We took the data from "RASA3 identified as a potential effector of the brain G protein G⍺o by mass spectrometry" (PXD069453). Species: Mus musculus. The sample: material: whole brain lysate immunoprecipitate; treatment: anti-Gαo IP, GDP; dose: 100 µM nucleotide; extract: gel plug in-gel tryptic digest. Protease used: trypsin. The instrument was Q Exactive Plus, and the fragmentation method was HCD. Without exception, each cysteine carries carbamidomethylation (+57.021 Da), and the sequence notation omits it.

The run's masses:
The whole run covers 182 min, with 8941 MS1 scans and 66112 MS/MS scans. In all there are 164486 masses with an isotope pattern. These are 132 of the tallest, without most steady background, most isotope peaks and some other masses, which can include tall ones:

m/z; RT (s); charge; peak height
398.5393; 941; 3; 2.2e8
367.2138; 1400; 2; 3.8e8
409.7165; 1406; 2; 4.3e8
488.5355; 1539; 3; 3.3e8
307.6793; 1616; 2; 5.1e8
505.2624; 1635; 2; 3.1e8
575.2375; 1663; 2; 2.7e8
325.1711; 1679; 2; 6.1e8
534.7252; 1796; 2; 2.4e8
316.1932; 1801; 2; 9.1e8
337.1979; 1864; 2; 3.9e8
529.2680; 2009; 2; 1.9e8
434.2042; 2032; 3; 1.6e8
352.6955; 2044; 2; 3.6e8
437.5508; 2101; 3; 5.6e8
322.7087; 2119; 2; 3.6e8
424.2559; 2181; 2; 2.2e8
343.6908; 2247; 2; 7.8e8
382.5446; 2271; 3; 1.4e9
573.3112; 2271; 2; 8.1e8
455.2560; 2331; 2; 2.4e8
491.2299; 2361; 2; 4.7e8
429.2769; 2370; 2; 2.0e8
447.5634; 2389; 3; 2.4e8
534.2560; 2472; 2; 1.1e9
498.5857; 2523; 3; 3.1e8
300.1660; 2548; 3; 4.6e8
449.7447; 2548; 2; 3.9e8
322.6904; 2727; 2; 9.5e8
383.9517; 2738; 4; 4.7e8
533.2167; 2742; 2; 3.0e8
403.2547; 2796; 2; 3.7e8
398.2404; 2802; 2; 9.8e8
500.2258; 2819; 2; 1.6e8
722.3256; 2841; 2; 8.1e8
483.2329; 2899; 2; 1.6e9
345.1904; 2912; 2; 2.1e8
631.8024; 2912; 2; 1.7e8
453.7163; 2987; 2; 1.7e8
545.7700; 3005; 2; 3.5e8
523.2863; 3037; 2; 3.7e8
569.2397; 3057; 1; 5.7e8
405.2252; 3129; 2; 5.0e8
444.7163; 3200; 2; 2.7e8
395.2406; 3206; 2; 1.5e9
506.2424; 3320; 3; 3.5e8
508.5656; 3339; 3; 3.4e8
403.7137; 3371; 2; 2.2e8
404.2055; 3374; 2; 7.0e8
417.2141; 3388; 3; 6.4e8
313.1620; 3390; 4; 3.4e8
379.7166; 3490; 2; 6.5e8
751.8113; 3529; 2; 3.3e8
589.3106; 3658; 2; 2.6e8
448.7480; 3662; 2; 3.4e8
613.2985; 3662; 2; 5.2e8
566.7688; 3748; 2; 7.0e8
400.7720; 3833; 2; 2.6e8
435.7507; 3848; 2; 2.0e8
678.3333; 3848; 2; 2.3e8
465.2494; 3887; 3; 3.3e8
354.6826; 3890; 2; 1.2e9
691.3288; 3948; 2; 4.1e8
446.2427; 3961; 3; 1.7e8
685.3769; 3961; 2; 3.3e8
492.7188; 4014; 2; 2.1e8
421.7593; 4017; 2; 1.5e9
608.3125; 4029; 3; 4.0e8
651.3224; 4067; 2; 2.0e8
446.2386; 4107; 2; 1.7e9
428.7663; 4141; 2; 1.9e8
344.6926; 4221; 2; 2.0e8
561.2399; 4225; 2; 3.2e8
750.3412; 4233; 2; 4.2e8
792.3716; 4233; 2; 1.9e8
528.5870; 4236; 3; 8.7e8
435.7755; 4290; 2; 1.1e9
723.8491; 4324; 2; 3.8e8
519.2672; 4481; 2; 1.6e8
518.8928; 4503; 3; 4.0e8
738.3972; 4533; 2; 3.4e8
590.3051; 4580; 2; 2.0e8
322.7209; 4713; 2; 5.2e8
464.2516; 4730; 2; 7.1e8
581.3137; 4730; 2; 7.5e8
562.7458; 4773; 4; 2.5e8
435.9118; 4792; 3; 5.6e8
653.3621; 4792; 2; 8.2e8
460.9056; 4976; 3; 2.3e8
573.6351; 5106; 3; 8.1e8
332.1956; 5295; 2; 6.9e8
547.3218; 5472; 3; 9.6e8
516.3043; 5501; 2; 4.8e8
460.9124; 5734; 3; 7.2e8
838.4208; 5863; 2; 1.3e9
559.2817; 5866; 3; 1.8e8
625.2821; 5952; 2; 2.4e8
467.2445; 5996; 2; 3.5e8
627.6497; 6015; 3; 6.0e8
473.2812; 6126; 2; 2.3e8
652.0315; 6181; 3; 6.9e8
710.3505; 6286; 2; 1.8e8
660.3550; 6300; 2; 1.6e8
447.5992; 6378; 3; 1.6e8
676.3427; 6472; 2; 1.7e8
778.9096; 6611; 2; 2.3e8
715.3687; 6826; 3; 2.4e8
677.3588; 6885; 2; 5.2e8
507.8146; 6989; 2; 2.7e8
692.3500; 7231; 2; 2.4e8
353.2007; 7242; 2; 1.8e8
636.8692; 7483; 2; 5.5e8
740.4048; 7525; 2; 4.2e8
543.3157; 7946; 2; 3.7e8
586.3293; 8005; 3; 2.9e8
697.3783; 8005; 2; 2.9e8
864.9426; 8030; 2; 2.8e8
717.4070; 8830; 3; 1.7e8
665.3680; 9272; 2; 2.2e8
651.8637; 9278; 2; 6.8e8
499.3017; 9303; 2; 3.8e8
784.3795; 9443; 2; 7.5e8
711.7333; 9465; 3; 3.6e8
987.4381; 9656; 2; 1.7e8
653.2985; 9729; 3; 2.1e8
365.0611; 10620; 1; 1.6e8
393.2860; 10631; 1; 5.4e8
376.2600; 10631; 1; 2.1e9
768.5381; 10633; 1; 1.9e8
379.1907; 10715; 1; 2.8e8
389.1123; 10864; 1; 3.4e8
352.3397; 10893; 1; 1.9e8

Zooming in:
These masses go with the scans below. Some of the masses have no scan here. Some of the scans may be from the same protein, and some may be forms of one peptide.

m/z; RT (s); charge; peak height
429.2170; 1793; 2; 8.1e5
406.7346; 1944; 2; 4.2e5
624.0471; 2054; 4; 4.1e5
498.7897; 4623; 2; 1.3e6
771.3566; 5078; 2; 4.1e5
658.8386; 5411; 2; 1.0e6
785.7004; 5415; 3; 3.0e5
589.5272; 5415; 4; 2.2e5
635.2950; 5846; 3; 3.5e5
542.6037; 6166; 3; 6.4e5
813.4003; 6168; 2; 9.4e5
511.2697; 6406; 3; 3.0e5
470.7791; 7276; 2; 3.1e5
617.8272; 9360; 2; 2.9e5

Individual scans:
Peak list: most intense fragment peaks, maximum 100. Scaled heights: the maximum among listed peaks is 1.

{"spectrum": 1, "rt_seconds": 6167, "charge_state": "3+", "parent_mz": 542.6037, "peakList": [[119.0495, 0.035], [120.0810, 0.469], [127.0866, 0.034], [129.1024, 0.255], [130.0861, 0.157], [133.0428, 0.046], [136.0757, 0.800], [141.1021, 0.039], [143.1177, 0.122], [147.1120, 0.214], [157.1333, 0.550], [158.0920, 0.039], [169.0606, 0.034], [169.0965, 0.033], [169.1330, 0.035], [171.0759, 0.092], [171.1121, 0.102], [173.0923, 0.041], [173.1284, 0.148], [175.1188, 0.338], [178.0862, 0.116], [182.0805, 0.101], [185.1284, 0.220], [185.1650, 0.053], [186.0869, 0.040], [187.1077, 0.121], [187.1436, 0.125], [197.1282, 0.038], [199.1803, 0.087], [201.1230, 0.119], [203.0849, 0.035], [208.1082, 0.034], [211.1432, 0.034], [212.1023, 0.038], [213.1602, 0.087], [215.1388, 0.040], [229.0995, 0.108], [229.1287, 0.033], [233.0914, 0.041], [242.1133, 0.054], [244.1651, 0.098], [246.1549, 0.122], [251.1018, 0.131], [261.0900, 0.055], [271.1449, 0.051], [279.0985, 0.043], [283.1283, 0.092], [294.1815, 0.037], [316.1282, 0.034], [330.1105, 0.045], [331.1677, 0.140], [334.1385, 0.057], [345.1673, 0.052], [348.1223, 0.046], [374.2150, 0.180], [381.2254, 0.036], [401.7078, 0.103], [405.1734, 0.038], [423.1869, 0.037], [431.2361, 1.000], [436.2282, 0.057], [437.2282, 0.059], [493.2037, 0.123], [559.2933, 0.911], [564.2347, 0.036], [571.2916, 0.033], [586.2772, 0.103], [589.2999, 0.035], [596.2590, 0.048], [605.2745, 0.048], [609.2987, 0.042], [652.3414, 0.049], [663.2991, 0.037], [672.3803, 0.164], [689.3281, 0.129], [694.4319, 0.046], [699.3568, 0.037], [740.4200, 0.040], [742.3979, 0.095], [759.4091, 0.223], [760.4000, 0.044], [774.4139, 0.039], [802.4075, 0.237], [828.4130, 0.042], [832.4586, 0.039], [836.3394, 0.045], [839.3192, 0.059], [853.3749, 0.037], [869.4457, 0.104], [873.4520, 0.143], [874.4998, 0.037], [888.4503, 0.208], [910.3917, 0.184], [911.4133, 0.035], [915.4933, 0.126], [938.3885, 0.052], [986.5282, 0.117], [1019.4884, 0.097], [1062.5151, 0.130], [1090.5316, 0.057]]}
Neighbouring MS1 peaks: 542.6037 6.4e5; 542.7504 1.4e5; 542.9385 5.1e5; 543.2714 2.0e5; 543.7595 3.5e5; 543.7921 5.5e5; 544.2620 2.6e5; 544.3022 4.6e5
Assigned peaks: 175.1188 y1; 246.1549 y2; 374.2150 y4; 431.2361 y5; 559.2933 y6; 672.3803 y7; 759.4091 y8; 888.4503 y9; 1019.4884 y10; 1090.5316 y11; 185.1284 b2; 158.0920 y1-NH3; 229.1287 y2-NH3; 589.2999 b6-H2O; 157.1333 a2; 173.0923 int(TA); 173.1284 int(SI-CO); 186.0869 int(QG); 201.1230 int(SI); 203.0849 int(AM); 233.0914 int(YS-H2O); 251.1018 int(YS); 261.0900 int(ME); 330.1105 int(MES-H2O); 348.1223 int(MES); 423.1869 int(YSTA); 136.0757 Imm-Y
Sequence: ALYSTAMESIQGGAAR (secure, 99%)
Protein: Phosphatidylinositol 4-phosphate 5-kinase type-1 gamma (Pip5k1c, O70161)

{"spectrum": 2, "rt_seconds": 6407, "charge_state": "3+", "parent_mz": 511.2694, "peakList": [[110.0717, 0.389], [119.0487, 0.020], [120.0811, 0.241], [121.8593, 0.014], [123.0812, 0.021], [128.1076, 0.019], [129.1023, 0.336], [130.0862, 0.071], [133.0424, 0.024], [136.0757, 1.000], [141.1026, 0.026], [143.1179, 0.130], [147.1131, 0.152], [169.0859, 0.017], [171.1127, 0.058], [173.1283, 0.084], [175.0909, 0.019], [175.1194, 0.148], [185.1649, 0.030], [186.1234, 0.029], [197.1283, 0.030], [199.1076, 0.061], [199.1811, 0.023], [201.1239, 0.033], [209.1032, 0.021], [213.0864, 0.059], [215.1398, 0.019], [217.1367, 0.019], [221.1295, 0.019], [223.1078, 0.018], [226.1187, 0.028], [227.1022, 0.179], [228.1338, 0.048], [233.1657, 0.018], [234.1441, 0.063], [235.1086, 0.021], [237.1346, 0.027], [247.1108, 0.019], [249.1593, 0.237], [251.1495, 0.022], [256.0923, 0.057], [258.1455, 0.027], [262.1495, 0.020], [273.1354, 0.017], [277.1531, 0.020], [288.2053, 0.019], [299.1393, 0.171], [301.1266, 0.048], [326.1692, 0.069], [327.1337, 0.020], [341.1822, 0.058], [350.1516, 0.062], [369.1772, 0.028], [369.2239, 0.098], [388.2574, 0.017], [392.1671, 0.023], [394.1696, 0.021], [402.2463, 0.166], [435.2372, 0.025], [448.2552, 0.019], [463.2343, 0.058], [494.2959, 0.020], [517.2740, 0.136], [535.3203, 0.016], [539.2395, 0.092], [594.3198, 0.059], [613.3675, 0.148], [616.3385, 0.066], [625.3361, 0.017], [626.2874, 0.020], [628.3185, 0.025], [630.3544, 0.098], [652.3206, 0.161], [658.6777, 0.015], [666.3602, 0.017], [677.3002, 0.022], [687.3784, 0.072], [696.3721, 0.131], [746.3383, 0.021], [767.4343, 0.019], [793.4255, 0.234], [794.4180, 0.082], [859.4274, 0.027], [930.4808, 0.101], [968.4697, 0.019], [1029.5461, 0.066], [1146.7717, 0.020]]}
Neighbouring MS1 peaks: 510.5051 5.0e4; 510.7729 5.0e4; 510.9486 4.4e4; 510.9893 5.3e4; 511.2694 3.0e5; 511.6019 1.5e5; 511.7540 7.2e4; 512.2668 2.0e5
Assigned peaks: 175.1194 y1; 288.2053 y2; 402.2463 y3; 517.2740 y4; 630.3544 y5; 793.4255 y6; 930.4808 y7; 1029.5461 y8; 628.3185 y10++; 277.1531 b2; 249.1593 a2; 199.1076 int(PE-CO); 227.1022 int(PE); 228.1338 int(NI); 237.1346 int(VH); 326.1692 int(PEV); 463.2343 int(PEVH); 110.0717 Imm-H; 136.0757 Imm-Y
Sequence: LYPEVHYLDNIR (secure, 99%)
Protein: Ectopic P granules protein 5 homolog (Epg5, Q80TA9)

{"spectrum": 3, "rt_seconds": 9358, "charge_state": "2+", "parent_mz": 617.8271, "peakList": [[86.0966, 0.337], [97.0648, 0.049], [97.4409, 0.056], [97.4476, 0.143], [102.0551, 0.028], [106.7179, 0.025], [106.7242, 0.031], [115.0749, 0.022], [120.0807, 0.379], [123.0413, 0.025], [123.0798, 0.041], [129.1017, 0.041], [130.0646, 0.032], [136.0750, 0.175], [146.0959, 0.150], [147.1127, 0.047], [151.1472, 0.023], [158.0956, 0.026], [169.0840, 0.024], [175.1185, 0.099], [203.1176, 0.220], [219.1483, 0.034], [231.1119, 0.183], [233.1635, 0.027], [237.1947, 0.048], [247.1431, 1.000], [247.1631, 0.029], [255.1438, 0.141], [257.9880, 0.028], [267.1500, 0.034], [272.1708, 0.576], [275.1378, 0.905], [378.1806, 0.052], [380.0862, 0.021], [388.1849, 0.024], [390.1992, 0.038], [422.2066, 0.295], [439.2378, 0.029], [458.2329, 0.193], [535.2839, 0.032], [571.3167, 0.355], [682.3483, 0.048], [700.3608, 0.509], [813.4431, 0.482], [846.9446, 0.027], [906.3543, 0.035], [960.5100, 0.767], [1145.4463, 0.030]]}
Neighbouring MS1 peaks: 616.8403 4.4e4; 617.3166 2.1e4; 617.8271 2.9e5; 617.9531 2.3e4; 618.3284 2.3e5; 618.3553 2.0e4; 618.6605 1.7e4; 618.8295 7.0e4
Assigned peaks: none
Sequence: no reliable match

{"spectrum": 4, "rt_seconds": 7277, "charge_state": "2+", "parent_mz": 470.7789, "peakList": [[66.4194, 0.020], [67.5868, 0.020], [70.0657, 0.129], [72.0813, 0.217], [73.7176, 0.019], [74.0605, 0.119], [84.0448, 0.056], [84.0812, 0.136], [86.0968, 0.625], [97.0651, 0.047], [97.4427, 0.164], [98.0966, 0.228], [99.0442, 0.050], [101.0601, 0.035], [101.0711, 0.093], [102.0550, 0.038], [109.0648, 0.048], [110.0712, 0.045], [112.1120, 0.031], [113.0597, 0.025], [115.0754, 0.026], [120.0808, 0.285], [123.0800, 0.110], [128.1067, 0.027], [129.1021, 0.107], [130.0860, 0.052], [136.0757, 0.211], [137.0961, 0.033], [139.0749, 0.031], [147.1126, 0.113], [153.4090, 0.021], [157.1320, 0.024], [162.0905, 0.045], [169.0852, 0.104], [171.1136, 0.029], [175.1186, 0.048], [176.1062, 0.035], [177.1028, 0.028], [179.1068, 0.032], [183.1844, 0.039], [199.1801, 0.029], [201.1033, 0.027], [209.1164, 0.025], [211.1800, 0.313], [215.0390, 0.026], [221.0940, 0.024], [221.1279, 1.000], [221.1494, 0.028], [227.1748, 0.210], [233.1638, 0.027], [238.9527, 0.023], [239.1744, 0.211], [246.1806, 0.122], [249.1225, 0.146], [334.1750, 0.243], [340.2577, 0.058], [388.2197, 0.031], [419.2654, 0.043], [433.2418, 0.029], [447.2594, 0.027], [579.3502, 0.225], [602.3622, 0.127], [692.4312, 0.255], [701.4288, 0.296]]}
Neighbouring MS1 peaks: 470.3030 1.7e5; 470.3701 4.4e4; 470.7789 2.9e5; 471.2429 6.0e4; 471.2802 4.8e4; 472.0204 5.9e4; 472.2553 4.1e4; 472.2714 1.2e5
Assigned peaks: 147.1126 y1; 246.1806 y2; 579.3502 y5; 692.4312 y6; 249.1225 b2; 129.1021 y1-H2O; 130.0860 y1-NH3; 74.0605 a1; 221.1279 a2; 171.1136 int(LG); 334.1750 int(LGY); 433.2418 int(GYLV); 447.2594 int(LGYL); 72.0813 Imm-V; 84.0812 Imm-K-NH3; 86.0968 Imm-L/I; 120.0808 Imm-F; 136.0757 Imm-Y
Sequence: TFLGYLVK (probable, 95%)
Protein: Ectopic P granules protein 5 homolog (Epg5, Q80TA9)

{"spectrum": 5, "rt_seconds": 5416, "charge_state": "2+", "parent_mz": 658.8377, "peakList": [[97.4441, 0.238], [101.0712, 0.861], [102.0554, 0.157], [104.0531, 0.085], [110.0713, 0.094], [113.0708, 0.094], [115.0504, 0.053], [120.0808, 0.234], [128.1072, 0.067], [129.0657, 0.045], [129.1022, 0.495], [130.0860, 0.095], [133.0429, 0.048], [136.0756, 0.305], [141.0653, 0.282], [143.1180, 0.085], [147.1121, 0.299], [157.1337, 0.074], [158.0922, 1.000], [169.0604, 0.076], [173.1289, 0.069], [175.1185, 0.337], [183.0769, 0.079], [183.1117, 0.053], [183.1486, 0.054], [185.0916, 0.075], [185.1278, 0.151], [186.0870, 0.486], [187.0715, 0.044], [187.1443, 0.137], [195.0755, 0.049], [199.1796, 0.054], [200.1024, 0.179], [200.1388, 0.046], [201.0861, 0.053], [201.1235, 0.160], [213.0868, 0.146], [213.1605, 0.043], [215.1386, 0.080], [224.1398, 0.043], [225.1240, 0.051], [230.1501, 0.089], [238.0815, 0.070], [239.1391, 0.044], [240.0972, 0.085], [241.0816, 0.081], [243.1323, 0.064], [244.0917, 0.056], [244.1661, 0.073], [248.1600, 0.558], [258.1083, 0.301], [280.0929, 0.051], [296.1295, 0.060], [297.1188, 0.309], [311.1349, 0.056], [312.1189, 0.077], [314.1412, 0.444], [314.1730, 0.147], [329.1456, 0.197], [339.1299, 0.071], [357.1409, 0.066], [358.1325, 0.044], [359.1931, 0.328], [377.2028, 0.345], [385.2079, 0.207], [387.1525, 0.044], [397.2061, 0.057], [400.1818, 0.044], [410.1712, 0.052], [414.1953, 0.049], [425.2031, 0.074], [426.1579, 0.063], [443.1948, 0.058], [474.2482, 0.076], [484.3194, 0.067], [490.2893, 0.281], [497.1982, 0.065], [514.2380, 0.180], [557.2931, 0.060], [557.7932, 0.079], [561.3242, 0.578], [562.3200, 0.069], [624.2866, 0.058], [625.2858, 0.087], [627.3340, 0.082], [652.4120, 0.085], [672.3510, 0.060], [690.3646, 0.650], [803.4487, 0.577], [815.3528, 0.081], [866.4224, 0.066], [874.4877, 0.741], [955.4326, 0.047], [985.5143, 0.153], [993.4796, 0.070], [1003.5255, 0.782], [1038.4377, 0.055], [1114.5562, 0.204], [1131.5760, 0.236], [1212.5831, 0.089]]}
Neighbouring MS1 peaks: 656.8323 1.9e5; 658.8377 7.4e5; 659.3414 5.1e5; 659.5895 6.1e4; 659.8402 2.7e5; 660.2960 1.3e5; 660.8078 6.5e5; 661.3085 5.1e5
Assigned peaks: 147.1121 y1; 248.1600 y2; 377.2028 y3; 490.2893 y4; 561.3242 y5; 690.3646 y6; 803.4487 y7; 874.4877 y8; 1003.5255 y9; 1131.5760 y10; 186.0870 b2; 314.1412 b3; 129.1022 y1-H2O; 130.0860 y1-NH3; 230.1501 y2-H2O; 359.1931 y3-H2O; 672.3510 y6-H2O; 985.5143 y9-H2O; 1114.5562 y10-NH3; 557.2931 y10-H2O++; 169.0604 b2-NH3; 297.1188 b3-NH3; 426.1579 b4-NH3; 497.1982 b5-NH3; 158.0922 a2; 157.1337 int(AL-CO); 183.0769 int(EA-H2O); 185.1278 int(AL); 200.1024 int(AQ); 201.0861 int(EA); 215.1386 int(LE-CO); 225.1240 int(LE-H2O); 240.0972 int(QE-H2O); 243.1323 int(LE); 258.1083 int(QE); 311.1349 int(AQE-H2O); 314.1730 int(EAL); 329.1456 int(AQE); 385.2079 int(ALEA); 400.1818 int(AQEA); 101.0712 Imm-Q; 102.0554 Imm-E; 557.7932 y10-H2O++ 13C
Sequence: NAQEALEAIETK (secure, 99%)
Protein: Exportin-T (Xpot, Q9CRT8)

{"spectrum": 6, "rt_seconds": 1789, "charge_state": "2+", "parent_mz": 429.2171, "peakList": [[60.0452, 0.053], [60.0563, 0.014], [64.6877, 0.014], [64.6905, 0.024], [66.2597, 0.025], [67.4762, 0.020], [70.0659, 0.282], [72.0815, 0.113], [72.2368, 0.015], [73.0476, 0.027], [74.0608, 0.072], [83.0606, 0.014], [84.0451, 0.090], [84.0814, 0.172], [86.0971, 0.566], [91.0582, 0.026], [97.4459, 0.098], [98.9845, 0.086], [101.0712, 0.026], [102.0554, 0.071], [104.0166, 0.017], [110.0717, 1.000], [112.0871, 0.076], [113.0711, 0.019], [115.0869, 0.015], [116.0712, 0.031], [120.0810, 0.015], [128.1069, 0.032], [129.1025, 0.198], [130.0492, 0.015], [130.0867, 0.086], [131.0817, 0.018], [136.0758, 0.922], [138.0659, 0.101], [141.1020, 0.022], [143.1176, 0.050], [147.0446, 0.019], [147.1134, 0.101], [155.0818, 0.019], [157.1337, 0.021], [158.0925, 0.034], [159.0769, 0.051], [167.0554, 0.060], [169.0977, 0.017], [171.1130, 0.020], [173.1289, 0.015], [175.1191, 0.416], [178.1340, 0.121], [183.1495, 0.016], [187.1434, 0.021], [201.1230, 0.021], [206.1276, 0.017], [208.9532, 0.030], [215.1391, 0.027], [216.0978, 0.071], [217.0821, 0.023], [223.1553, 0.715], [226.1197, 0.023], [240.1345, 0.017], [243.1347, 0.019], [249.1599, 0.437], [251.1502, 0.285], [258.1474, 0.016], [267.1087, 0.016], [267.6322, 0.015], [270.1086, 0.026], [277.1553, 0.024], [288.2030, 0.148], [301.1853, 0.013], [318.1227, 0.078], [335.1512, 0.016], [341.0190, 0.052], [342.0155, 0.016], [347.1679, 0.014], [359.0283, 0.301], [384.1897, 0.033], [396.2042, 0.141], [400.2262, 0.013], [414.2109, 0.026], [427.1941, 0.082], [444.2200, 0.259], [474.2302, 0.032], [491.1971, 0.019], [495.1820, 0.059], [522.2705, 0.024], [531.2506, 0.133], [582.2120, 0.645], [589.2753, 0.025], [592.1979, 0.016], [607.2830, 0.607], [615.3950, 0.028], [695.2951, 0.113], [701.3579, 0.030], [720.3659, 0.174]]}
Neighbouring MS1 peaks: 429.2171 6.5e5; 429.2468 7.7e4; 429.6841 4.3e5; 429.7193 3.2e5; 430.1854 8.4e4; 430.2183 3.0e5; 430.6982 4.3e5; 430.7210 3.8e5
Assigned peaks: 175.1191 y1; 347.1679 y3; 444.2200 y4; 607.2830 y5; 720.3659 y6; 251.1502 b2; 414.2109 b3; 158.0925 y1-NH3; 427.1941 y4-NH3; 589.2753 y5-H2O; 396.2042 b3-H2O; 223.1553 a2; 155.0818 int(PG); 249.1599 int(IY-CO); 270.1086 int(PGD); 277.1553 int(IY); 70.0659 Imm-P; 86.0971 Imm-L/I; 110.0717 Imm-H; 112.0871 Imm-R-NH3; 136.0758 Imm-Y
Sequence: HIYPGDR (secure, 98%)
Protein: Histone deacetylase 11 (Hdac11, Q91WA3)

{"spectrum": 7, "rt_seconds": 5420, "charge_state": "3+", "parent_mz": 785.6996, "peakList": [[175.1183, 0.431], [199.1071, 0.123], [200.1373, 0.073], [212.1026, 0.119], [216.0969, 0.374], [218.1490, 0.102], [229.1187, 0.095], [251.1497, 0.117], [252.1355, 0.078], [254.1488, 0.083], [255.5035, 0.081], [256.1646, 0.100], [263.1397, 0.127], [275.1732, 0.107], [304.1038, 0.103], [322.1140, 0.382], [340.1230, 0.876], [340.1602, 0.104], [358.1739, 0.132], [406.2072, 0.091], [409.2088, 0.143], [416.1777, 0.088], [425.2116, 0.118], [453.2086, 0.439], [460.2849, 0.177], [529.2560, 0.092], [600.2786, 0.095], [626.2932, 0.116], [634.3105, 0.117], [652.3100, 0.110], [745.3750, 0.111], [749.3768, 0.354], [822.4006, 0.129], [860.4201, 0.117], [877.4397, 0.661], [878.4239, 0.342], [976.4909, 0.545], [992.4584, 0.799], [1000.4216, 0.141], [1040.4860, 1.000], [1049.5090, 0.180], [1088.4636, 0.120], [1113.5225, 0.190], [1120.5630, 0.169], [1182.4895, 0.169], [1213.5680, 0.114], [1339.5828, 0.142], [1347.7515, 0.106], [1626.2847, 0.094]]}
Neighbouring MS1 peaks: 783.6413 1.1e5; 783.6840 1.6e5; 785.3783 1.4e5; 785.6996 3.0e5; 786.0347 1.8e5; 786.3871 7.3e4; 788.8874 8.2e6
Assigned peaks: 175.1183 y1; 460.2849 y4; 749.3768 y7; 877.4397 y9; 992.4584 y10; 1120.5630 y11; 634.3105 y12++; 878.4239 y17++; 340.1230 b3; 453.2086 b4; 600.2786 b5; 1088.4636 b10; 860.4201 y9-NH3; 322.1140 b3-H2O; 425.2116 a4; 216.0969 int(NT); 251.1497 int(HL)
Sequence: DSHLFNTGTDFKDGASSDSVVR (probable, 90%)
Protein: Bridge-like lipid transfer protein family member 3B (Bltp3b, A2RSJ4)

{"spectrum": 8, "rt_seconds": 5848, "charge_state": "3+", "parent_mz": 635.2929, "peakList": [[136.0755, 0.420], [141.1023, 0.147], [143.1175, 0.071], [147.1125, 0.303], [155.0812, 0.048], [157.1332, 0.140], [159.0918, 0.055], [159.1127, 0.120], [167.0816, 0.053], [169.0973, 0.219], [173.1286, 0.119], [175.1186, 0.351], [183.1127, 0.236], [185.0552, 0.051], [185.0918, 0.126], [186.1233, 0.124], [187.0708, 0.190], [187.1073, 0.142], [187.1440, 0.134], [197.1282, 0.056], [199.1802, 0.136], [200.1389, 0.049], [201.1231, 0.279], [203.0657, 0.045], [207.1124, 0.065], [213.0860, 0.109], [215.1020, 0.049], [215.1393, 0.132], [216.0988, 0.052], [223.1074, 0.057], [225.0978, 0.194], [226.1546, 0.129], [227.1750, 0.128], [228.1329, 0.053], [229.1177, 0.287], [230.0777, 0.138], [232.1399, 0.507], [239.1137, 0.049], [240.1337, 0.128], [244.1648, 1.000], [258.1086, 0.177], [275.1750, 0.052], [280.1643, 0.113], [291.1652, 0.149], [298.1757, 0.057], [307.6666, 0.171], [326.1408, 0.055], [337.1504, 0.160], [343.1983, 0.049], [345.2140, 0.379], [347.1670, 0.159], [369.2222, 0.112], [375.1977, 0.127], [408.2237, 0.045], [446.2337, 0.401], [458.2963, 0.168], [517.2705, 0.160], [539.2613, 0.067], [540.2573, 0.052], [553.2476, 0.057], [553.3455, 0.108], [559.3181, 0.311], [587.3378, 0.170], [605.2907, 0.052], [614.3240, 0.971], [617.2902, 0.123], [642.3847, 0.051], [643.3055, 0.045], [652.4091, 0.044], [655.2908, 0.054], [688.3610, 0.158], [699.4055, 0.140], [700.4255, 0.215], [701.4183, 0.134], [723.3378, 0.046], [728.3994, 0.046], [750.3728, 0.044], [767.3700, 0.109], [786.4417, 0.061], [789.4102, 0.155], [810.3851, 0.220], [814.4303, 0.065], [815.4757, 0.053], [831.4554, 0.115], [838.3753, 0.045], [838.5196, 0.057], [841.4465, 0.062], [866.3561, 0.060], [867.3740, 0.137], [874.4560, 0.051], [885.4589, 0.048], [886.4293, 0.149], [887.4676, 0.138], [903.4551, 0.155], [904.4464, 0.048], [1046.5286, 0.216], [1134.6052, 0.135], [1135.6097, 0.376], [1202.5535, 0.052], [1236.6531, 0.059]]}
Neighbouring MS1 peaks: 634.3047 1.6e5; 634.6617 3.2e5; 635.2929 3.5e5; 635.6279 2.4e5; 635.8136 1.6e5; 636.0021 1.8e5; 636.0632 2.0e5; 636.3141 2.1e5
Assigned peaks: 175.1186 y1; 232.1399 y2; 347.1670 y3; 446.2337 y4; 517.2705 y5; 614.3240 y6; 307.6666 y6++; 841.4465 y9; 187.0708 b2; 258.1086 b3; 228.1329 int(GGI)
Sequence: GEAIETDDTMGGIPAVN(deam)GR (secure, 99%)
Protein: Phosphatidylinositol 4-phosphate 5-kinase type-1 gamma (Pip5k1c, O70161)

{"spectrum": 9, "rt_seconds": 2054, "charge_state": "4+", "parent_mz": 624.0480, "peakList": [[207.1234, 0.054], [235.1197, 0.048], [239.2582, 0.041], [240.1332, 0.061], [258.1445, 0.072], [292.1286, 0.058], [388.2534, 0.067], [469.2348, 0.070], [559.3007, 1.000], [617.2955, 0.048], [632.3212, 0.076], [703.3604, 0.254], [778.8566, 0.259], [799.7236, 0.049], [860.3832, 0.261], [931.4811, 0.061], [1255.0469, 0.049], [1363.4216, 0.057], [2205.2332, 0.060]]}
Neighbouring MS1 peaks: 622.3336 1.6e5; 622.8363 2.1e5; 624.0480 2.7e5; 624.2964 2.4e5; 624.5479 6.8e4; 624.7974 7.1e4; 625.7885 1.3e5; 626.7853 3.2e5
Assigned peaks: 388.2534 y3; 632.3212 y5; 703.3604 y6; 469.2348 y8++; 617.2955 b6; 860.3832 b8; 778.8566 b14++; 258.1445 y2-NH3; 207.1234 int(PH-CO); 235.1197 int(PH)
Sequence: RTQSSGQDGRPQEEPHAEDLQK (probable, 90%)
Protein: Phosphatidylinositol 4-phosphate 5-kinase type-1 gamma (Pip5k1c, O70161)

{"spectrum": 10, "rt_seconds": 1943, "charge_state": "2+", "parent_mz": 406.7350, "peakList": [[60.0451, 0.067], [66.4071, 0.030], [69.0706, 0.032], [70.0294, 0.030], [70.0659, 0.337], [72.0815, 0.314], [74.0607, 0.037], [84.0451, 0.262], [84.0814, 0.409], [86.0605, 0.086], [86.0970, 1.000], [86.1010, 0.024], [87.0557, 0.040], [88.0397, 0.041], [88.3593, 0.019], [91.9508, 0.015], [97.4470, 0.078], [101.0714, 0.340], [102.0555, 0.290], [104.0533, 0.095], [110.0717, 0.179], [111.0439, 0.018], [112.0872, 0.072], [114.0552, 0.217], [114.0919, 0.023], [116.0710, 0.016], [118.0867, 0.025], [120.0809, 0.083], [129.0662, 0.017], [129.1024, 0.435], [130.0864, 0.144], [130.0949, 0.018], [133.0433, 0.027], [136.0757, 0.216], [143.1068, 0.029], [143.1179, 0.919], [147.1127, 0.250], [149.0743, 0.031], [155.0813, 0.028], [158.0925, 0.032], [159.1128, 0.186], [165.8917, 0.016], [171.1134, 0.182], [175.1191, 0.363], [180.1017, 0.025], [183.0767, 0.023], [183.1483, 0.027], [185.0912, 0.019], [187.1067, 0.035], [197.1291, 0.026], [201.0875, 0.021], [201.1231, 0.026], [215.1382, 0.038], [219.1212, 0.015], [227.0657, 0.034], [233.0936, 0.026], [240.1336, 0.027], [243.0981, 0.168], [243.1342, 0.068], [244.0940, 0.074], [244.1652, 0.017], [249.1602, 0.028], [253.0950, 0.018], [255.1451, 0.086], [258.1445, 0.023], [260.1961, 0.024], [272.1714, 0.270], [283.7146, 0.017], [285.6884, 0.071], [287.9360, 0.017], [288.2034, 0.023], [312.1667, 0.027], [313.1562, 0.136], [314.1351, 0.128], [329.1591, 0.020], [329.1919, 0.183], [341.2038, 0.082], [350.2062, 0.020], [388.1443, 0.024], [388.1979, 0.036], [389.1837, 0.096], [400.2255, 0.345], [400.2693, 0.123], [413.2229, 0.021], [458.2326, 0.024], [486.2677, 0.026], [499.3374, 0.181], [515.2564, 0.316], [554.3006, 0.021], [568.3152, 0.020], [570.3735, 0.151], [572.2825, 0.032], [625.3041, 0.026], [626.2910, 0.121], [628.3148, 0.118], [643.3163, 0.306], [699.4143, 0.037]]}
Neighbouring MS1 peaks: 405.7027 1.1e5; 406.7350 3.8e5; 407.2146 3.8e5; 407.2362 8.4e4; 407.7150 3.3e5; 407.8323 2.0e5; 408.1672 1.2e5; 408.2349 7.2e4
Assigned peaks: 175.1191 y1; 272.1714 y2; 400.2693 y3; 499.3374 y4; 570.3735 y5; 285.6884 y5++; 699.4143 y6; 350.2062 y6++; 114.0552 b1; 243.0981 b2; 314.1351 b3; 158.0925 y1-NH3; 255.1451 y2-NH3; 341.2038 y6-H2O++; 86.0605 a1; 70.0659 Imm-P; 72.0815 Imm-V; 84.0451 Imm-E-H2O; 84.0814 Imm-K-NH3; 102.0555 Imm-E; 112.0872 Imm-R-NH3
Sequence: (ac)-AEAVKPR (secure, 99%)
Protein: Ectopic P granules protein 5 homolog (Epg5, Q80TA9)

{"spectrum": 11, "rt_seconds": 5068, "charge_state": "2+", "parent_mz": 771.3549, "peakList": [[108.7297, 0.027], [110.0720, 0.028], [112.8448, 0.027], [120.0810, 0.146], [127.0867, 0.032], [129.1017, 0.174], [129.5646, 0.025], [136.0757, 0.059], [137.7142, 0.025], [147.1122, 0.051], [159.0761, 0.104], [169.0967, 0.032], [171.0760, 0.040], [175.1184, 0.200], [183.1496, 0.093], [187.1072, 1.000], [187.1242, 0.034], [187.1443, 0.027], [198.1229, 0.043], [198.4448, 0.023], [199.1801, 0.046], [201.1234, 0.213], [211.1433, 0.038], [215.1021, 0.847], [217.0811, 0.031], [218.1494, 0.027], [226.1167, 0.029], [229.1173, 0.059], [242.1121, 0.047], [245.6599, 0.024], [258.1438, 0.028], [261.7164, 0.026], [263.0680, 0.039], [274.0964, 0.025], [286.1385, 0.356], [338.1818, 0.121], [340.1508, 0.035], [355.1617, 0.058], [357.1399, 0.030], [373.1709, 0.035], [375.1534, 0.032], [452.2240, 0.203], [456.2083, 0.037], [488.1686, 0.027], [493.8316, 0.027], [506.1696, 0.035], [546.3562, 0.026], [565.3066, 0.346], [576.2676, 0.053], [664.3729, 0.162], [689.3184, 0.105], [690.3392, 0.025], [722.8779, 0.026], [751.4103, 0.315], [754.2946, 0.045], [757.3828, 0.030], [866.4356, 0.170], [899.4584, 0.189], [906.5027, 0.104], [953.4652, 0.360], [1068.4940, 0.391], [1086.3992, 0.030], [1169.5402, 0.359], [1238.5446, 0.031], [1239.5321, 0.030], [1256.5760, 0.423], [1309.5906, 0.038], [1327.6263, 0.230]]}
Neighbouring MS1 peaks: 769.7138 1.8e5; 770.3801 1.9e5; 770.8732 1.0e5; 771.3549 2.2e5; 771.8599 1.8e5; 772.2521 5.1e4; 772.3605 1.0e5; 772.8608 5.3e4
Assigned peaks: 175.1184 y1; 338.1818 y2; 452.2240 y3; 565.3066 y4; 664.3729 y5; 751.4103 y6; 866.4356 y7; 953.4652 y8; 1068.4940 y9; 1169.5402 y10; 1256.5760 y11; 215.1021 b2; 286.1385 b3; 373.1709 b4; 576.2676 y10-H2O++; 1309.5906 y12-H2O; 355.1617 b4-H2O; 456.2083 b5-H2O; 187.1072 a2; 258.1438 a3; 159.0761 int(AS); 217.0811 int(TD); 136.0757 Imm-Y
Sequence: DVASTDSDSVLNYR (secure, 99%)
Protein: Bridge-like lipid transfer protein family member 3B (Bltp3b, A2RSJ4)

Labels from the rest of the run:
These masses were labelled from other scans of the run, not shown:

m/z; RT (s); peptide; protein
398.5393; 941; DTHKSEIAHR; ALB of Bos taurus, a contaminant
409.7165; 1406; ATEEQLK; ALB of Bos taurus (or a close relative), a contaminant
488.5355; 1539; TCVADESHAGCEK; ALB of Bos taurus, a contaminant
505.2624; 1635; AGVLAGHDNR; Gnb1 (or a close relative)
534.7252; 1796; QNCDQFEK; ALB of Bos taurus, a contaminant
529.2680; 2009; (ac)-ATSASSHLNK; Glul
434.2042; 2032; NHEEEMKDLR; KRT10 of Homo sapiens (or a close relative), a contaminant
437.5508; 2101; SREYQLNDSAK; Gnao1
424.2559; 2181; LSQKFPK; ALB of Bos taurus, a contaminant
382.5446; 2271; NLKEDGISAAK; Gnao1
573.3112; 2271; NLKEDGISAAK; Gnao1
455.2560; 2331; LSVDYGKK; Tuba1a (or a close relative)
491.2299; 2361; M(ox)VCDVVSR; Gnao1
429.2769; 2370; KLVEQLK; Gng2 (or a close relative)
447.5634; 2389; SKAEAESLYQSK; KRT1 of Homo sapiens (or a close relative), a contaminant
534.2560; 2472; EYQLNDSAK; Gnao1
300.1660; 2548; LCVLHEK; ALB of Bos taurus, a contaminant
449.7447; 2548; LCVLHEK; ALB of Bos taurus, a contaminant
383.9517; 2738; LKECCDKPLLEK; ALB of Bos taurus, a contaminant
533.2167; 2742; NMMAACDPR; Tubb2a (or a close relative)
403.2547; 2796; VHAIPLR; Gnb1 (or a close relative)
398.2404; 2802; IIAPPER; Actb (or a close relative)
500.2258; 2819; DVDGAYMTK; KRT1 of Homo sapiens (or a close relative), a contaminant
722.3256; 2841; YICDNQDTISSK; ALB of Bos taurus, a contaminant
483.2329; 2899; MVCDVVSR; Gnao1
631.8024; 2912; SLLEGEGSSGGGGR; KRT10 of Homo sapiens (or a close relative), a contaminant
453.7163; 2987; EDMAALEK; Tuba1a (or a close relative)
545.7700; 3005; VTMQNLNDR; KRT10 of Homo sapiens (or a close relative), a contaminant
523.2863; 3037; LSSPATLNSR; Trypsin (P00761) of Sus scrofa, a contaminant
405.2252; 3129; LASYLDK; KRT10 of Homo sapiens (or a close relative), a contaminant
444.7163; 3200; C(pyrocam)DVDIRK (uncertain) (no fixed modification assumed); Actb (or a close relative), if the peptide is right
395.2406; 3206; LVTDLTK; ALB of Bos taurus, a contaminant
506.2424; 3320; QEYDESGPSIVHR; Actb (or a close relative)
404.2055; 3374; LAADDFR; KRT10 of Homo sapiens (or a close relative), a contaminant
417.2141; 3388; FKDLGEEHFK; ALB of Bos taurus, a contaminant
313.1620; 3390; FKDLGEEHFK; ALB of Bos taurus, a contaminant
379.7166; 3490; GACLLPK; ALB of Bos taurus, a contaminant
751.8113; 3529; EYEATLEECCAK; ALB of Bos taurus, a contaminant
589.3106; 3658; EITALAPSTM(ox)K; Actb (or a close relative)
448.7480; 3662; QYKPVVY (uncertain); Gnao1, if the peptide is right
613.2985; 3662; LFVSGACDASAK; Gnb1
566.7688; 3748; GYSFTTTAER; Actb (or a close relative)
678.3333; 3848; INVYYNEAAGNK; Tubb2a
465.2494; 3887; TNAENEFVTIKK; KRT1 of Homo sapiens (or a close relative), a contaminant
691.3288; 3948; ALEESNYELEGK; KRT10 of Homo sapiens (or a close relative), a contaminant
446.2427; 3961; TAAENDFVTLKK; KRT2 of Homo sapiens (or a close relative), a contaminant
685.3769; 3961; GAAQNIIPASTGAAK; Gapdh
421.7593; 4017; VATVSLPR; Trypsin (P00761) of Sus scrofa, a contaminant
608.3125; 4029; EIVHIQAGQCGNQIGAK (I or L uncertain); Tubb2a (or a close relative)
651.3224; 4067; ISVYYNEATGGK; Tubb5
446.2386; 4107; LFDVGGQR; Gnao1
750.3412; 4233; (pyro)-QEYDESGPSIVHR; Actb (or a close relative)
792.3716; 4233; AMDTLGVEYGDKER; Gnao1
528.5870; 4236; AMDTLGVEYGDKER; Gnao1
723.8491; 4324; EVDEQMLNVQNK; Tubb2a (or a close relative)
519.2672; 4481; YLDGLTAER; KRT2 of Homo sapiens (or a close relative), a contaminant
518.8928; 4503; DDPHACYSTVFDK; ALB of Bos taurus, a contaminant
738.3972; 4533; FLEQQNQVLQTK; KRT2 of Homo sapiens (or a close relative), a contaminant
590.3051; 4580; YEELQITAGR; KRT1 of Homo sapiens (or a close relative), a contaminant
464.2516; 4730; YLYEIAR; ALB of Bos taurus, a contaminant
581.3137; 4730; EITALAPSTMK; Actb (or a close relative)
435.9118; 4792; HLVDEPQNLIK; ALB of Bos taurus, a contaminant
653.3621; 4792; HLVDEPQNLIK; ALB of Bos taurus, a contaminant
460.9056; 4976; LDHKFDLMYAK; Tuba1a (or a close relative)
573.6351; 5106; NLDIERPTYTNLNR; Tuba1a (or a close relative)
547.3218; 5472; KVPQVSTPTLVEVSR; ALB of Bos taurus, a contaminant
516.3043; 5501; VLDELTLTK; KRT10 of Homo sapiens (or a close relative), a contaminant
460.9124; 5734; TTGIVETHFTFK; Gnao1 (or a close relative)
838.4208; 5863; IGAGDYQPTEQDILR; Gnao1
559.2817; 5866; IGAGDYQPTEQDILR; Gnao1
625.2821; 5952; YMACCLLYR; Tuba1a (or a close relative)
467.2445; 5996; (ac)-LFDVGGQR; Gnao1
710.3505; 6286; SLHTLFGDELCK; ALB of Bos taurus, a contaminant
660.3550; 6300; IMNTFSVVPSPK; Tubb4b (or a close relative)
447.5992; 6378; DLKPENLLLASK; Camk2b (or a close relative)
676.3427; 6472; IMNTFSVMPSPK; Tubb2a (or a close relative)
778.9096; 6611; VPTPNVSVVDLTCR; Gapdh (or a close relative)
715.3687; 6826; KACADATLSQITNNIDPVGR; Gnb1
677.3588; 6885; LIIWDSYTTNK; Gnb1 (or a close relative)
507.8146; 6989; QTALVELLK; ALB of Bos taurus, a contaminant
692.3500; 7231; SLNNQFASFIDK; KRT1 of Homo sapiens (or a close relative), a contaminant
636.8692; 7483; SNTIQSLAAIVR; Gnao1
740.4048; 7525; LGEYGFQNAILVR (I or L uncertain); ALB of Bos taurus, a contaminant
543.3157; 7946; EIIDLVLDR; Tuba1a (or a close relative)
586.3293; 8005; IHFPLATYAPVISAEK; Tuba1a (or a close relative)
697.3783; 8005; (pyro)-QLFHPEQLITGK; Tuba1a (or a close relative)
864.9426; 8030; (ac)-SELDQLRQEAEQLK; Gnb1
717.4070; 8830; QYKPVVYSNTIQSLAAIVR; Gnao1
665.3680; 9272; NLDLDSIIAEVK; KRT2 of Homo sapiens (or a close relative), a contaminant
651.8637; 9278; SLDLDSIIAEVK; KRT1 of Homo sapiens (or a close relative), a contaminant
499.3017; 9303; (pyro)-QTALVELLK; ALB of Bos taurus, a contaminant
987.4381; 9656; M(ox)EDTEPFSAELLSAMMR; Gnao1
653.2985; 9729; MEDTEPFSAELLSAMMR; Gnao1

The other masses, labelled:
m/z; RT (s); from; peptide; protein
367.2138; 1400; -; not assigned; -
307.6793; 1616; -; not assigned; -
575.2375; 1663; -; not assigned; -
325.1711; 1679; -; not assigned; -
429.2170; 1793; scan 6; HIYPGDR; Hdac11
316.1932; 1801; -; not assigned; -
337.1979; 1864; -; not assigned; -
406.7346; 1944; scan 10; (ac)-AEAVKPR; Epg5
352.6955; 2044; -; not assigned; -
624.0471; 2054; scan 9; RTQSSGQDGRPQEEPHAEDLQK; Pip5k1c
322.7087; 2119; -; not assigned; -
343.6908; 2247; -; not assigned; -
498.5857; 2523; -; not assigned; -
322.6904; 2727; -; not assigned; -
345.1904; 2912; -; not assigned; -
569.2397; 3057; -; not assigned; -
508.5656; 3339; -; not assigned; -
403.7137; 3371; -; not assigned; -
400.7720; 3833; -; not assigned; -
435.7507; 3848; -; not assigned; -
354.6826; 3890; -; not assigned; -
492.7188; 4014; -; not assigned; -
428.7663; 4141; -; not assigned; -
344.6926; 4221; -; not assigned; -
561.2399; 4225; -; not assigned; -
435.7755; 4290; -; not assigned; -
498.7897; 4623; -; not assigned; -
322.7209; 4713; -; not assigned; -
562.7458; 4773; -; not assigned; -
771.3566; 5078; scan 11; DVASTDSDSVLNYR; Bltp3b
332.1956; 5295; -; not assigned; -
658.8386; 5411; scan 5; NAQEALEAIETK; Xpot
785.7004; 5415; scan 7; DSHLFNTGTDFKDGASSDSVVR; Bltp3b
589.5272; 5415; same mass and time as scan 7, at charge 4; DSHLFNTGTDFKDGASSDSVVR; Bltp3b
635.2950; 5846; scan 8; GEAIETDDTMGGIPAVN(deam)GR; Pip5k1c
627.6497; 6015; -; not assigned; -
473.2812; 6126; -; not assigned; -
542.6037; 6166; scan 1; ALYSTAMESIQGGAAR; Pip5k1c
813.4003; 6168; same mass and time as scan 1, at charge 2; ALYSTAMESIQGGAAR; Pip5k1c
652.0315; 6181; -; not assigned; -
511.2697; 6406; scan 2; LYPEVHYLDNIR; Epg5
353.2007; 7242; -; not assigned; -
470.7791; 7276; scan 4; TFLGYLVK; Epg5
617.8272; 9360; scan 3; not assigned; -
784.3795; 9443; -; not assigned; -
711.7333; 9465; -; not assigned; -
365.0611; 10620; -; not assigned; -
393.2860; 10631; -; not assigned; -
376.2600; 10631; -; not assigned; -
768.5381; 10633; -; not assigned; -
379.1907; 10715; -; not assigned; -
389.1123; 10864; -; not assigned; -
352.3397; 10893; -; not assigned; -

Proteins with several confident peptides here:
- Scans 1, 8 and 9: 3 peptides of Phosphatidylinositol 4-phosphate 5-kinase type-1 gamma (Pip5k1c, O70161). These scans cover residues 352-386 and 551-572 of its 661 residues.
- Scans 2, 4 and 10: 3 peptides of Ectopic P granules protein 5 homolog (Epg5, Q80TA9). These scans cover residues 2-8, 1922-1929 and 2561-2572 of its 2572 residues.
- Scans 7 and 11: 2 peptides of Bridge-like lipid transfer protein family member 3B (Bltp3b, A2RSJ4). These scans cover residues 1000-1013 and 1359-1380 of its 1457 residues.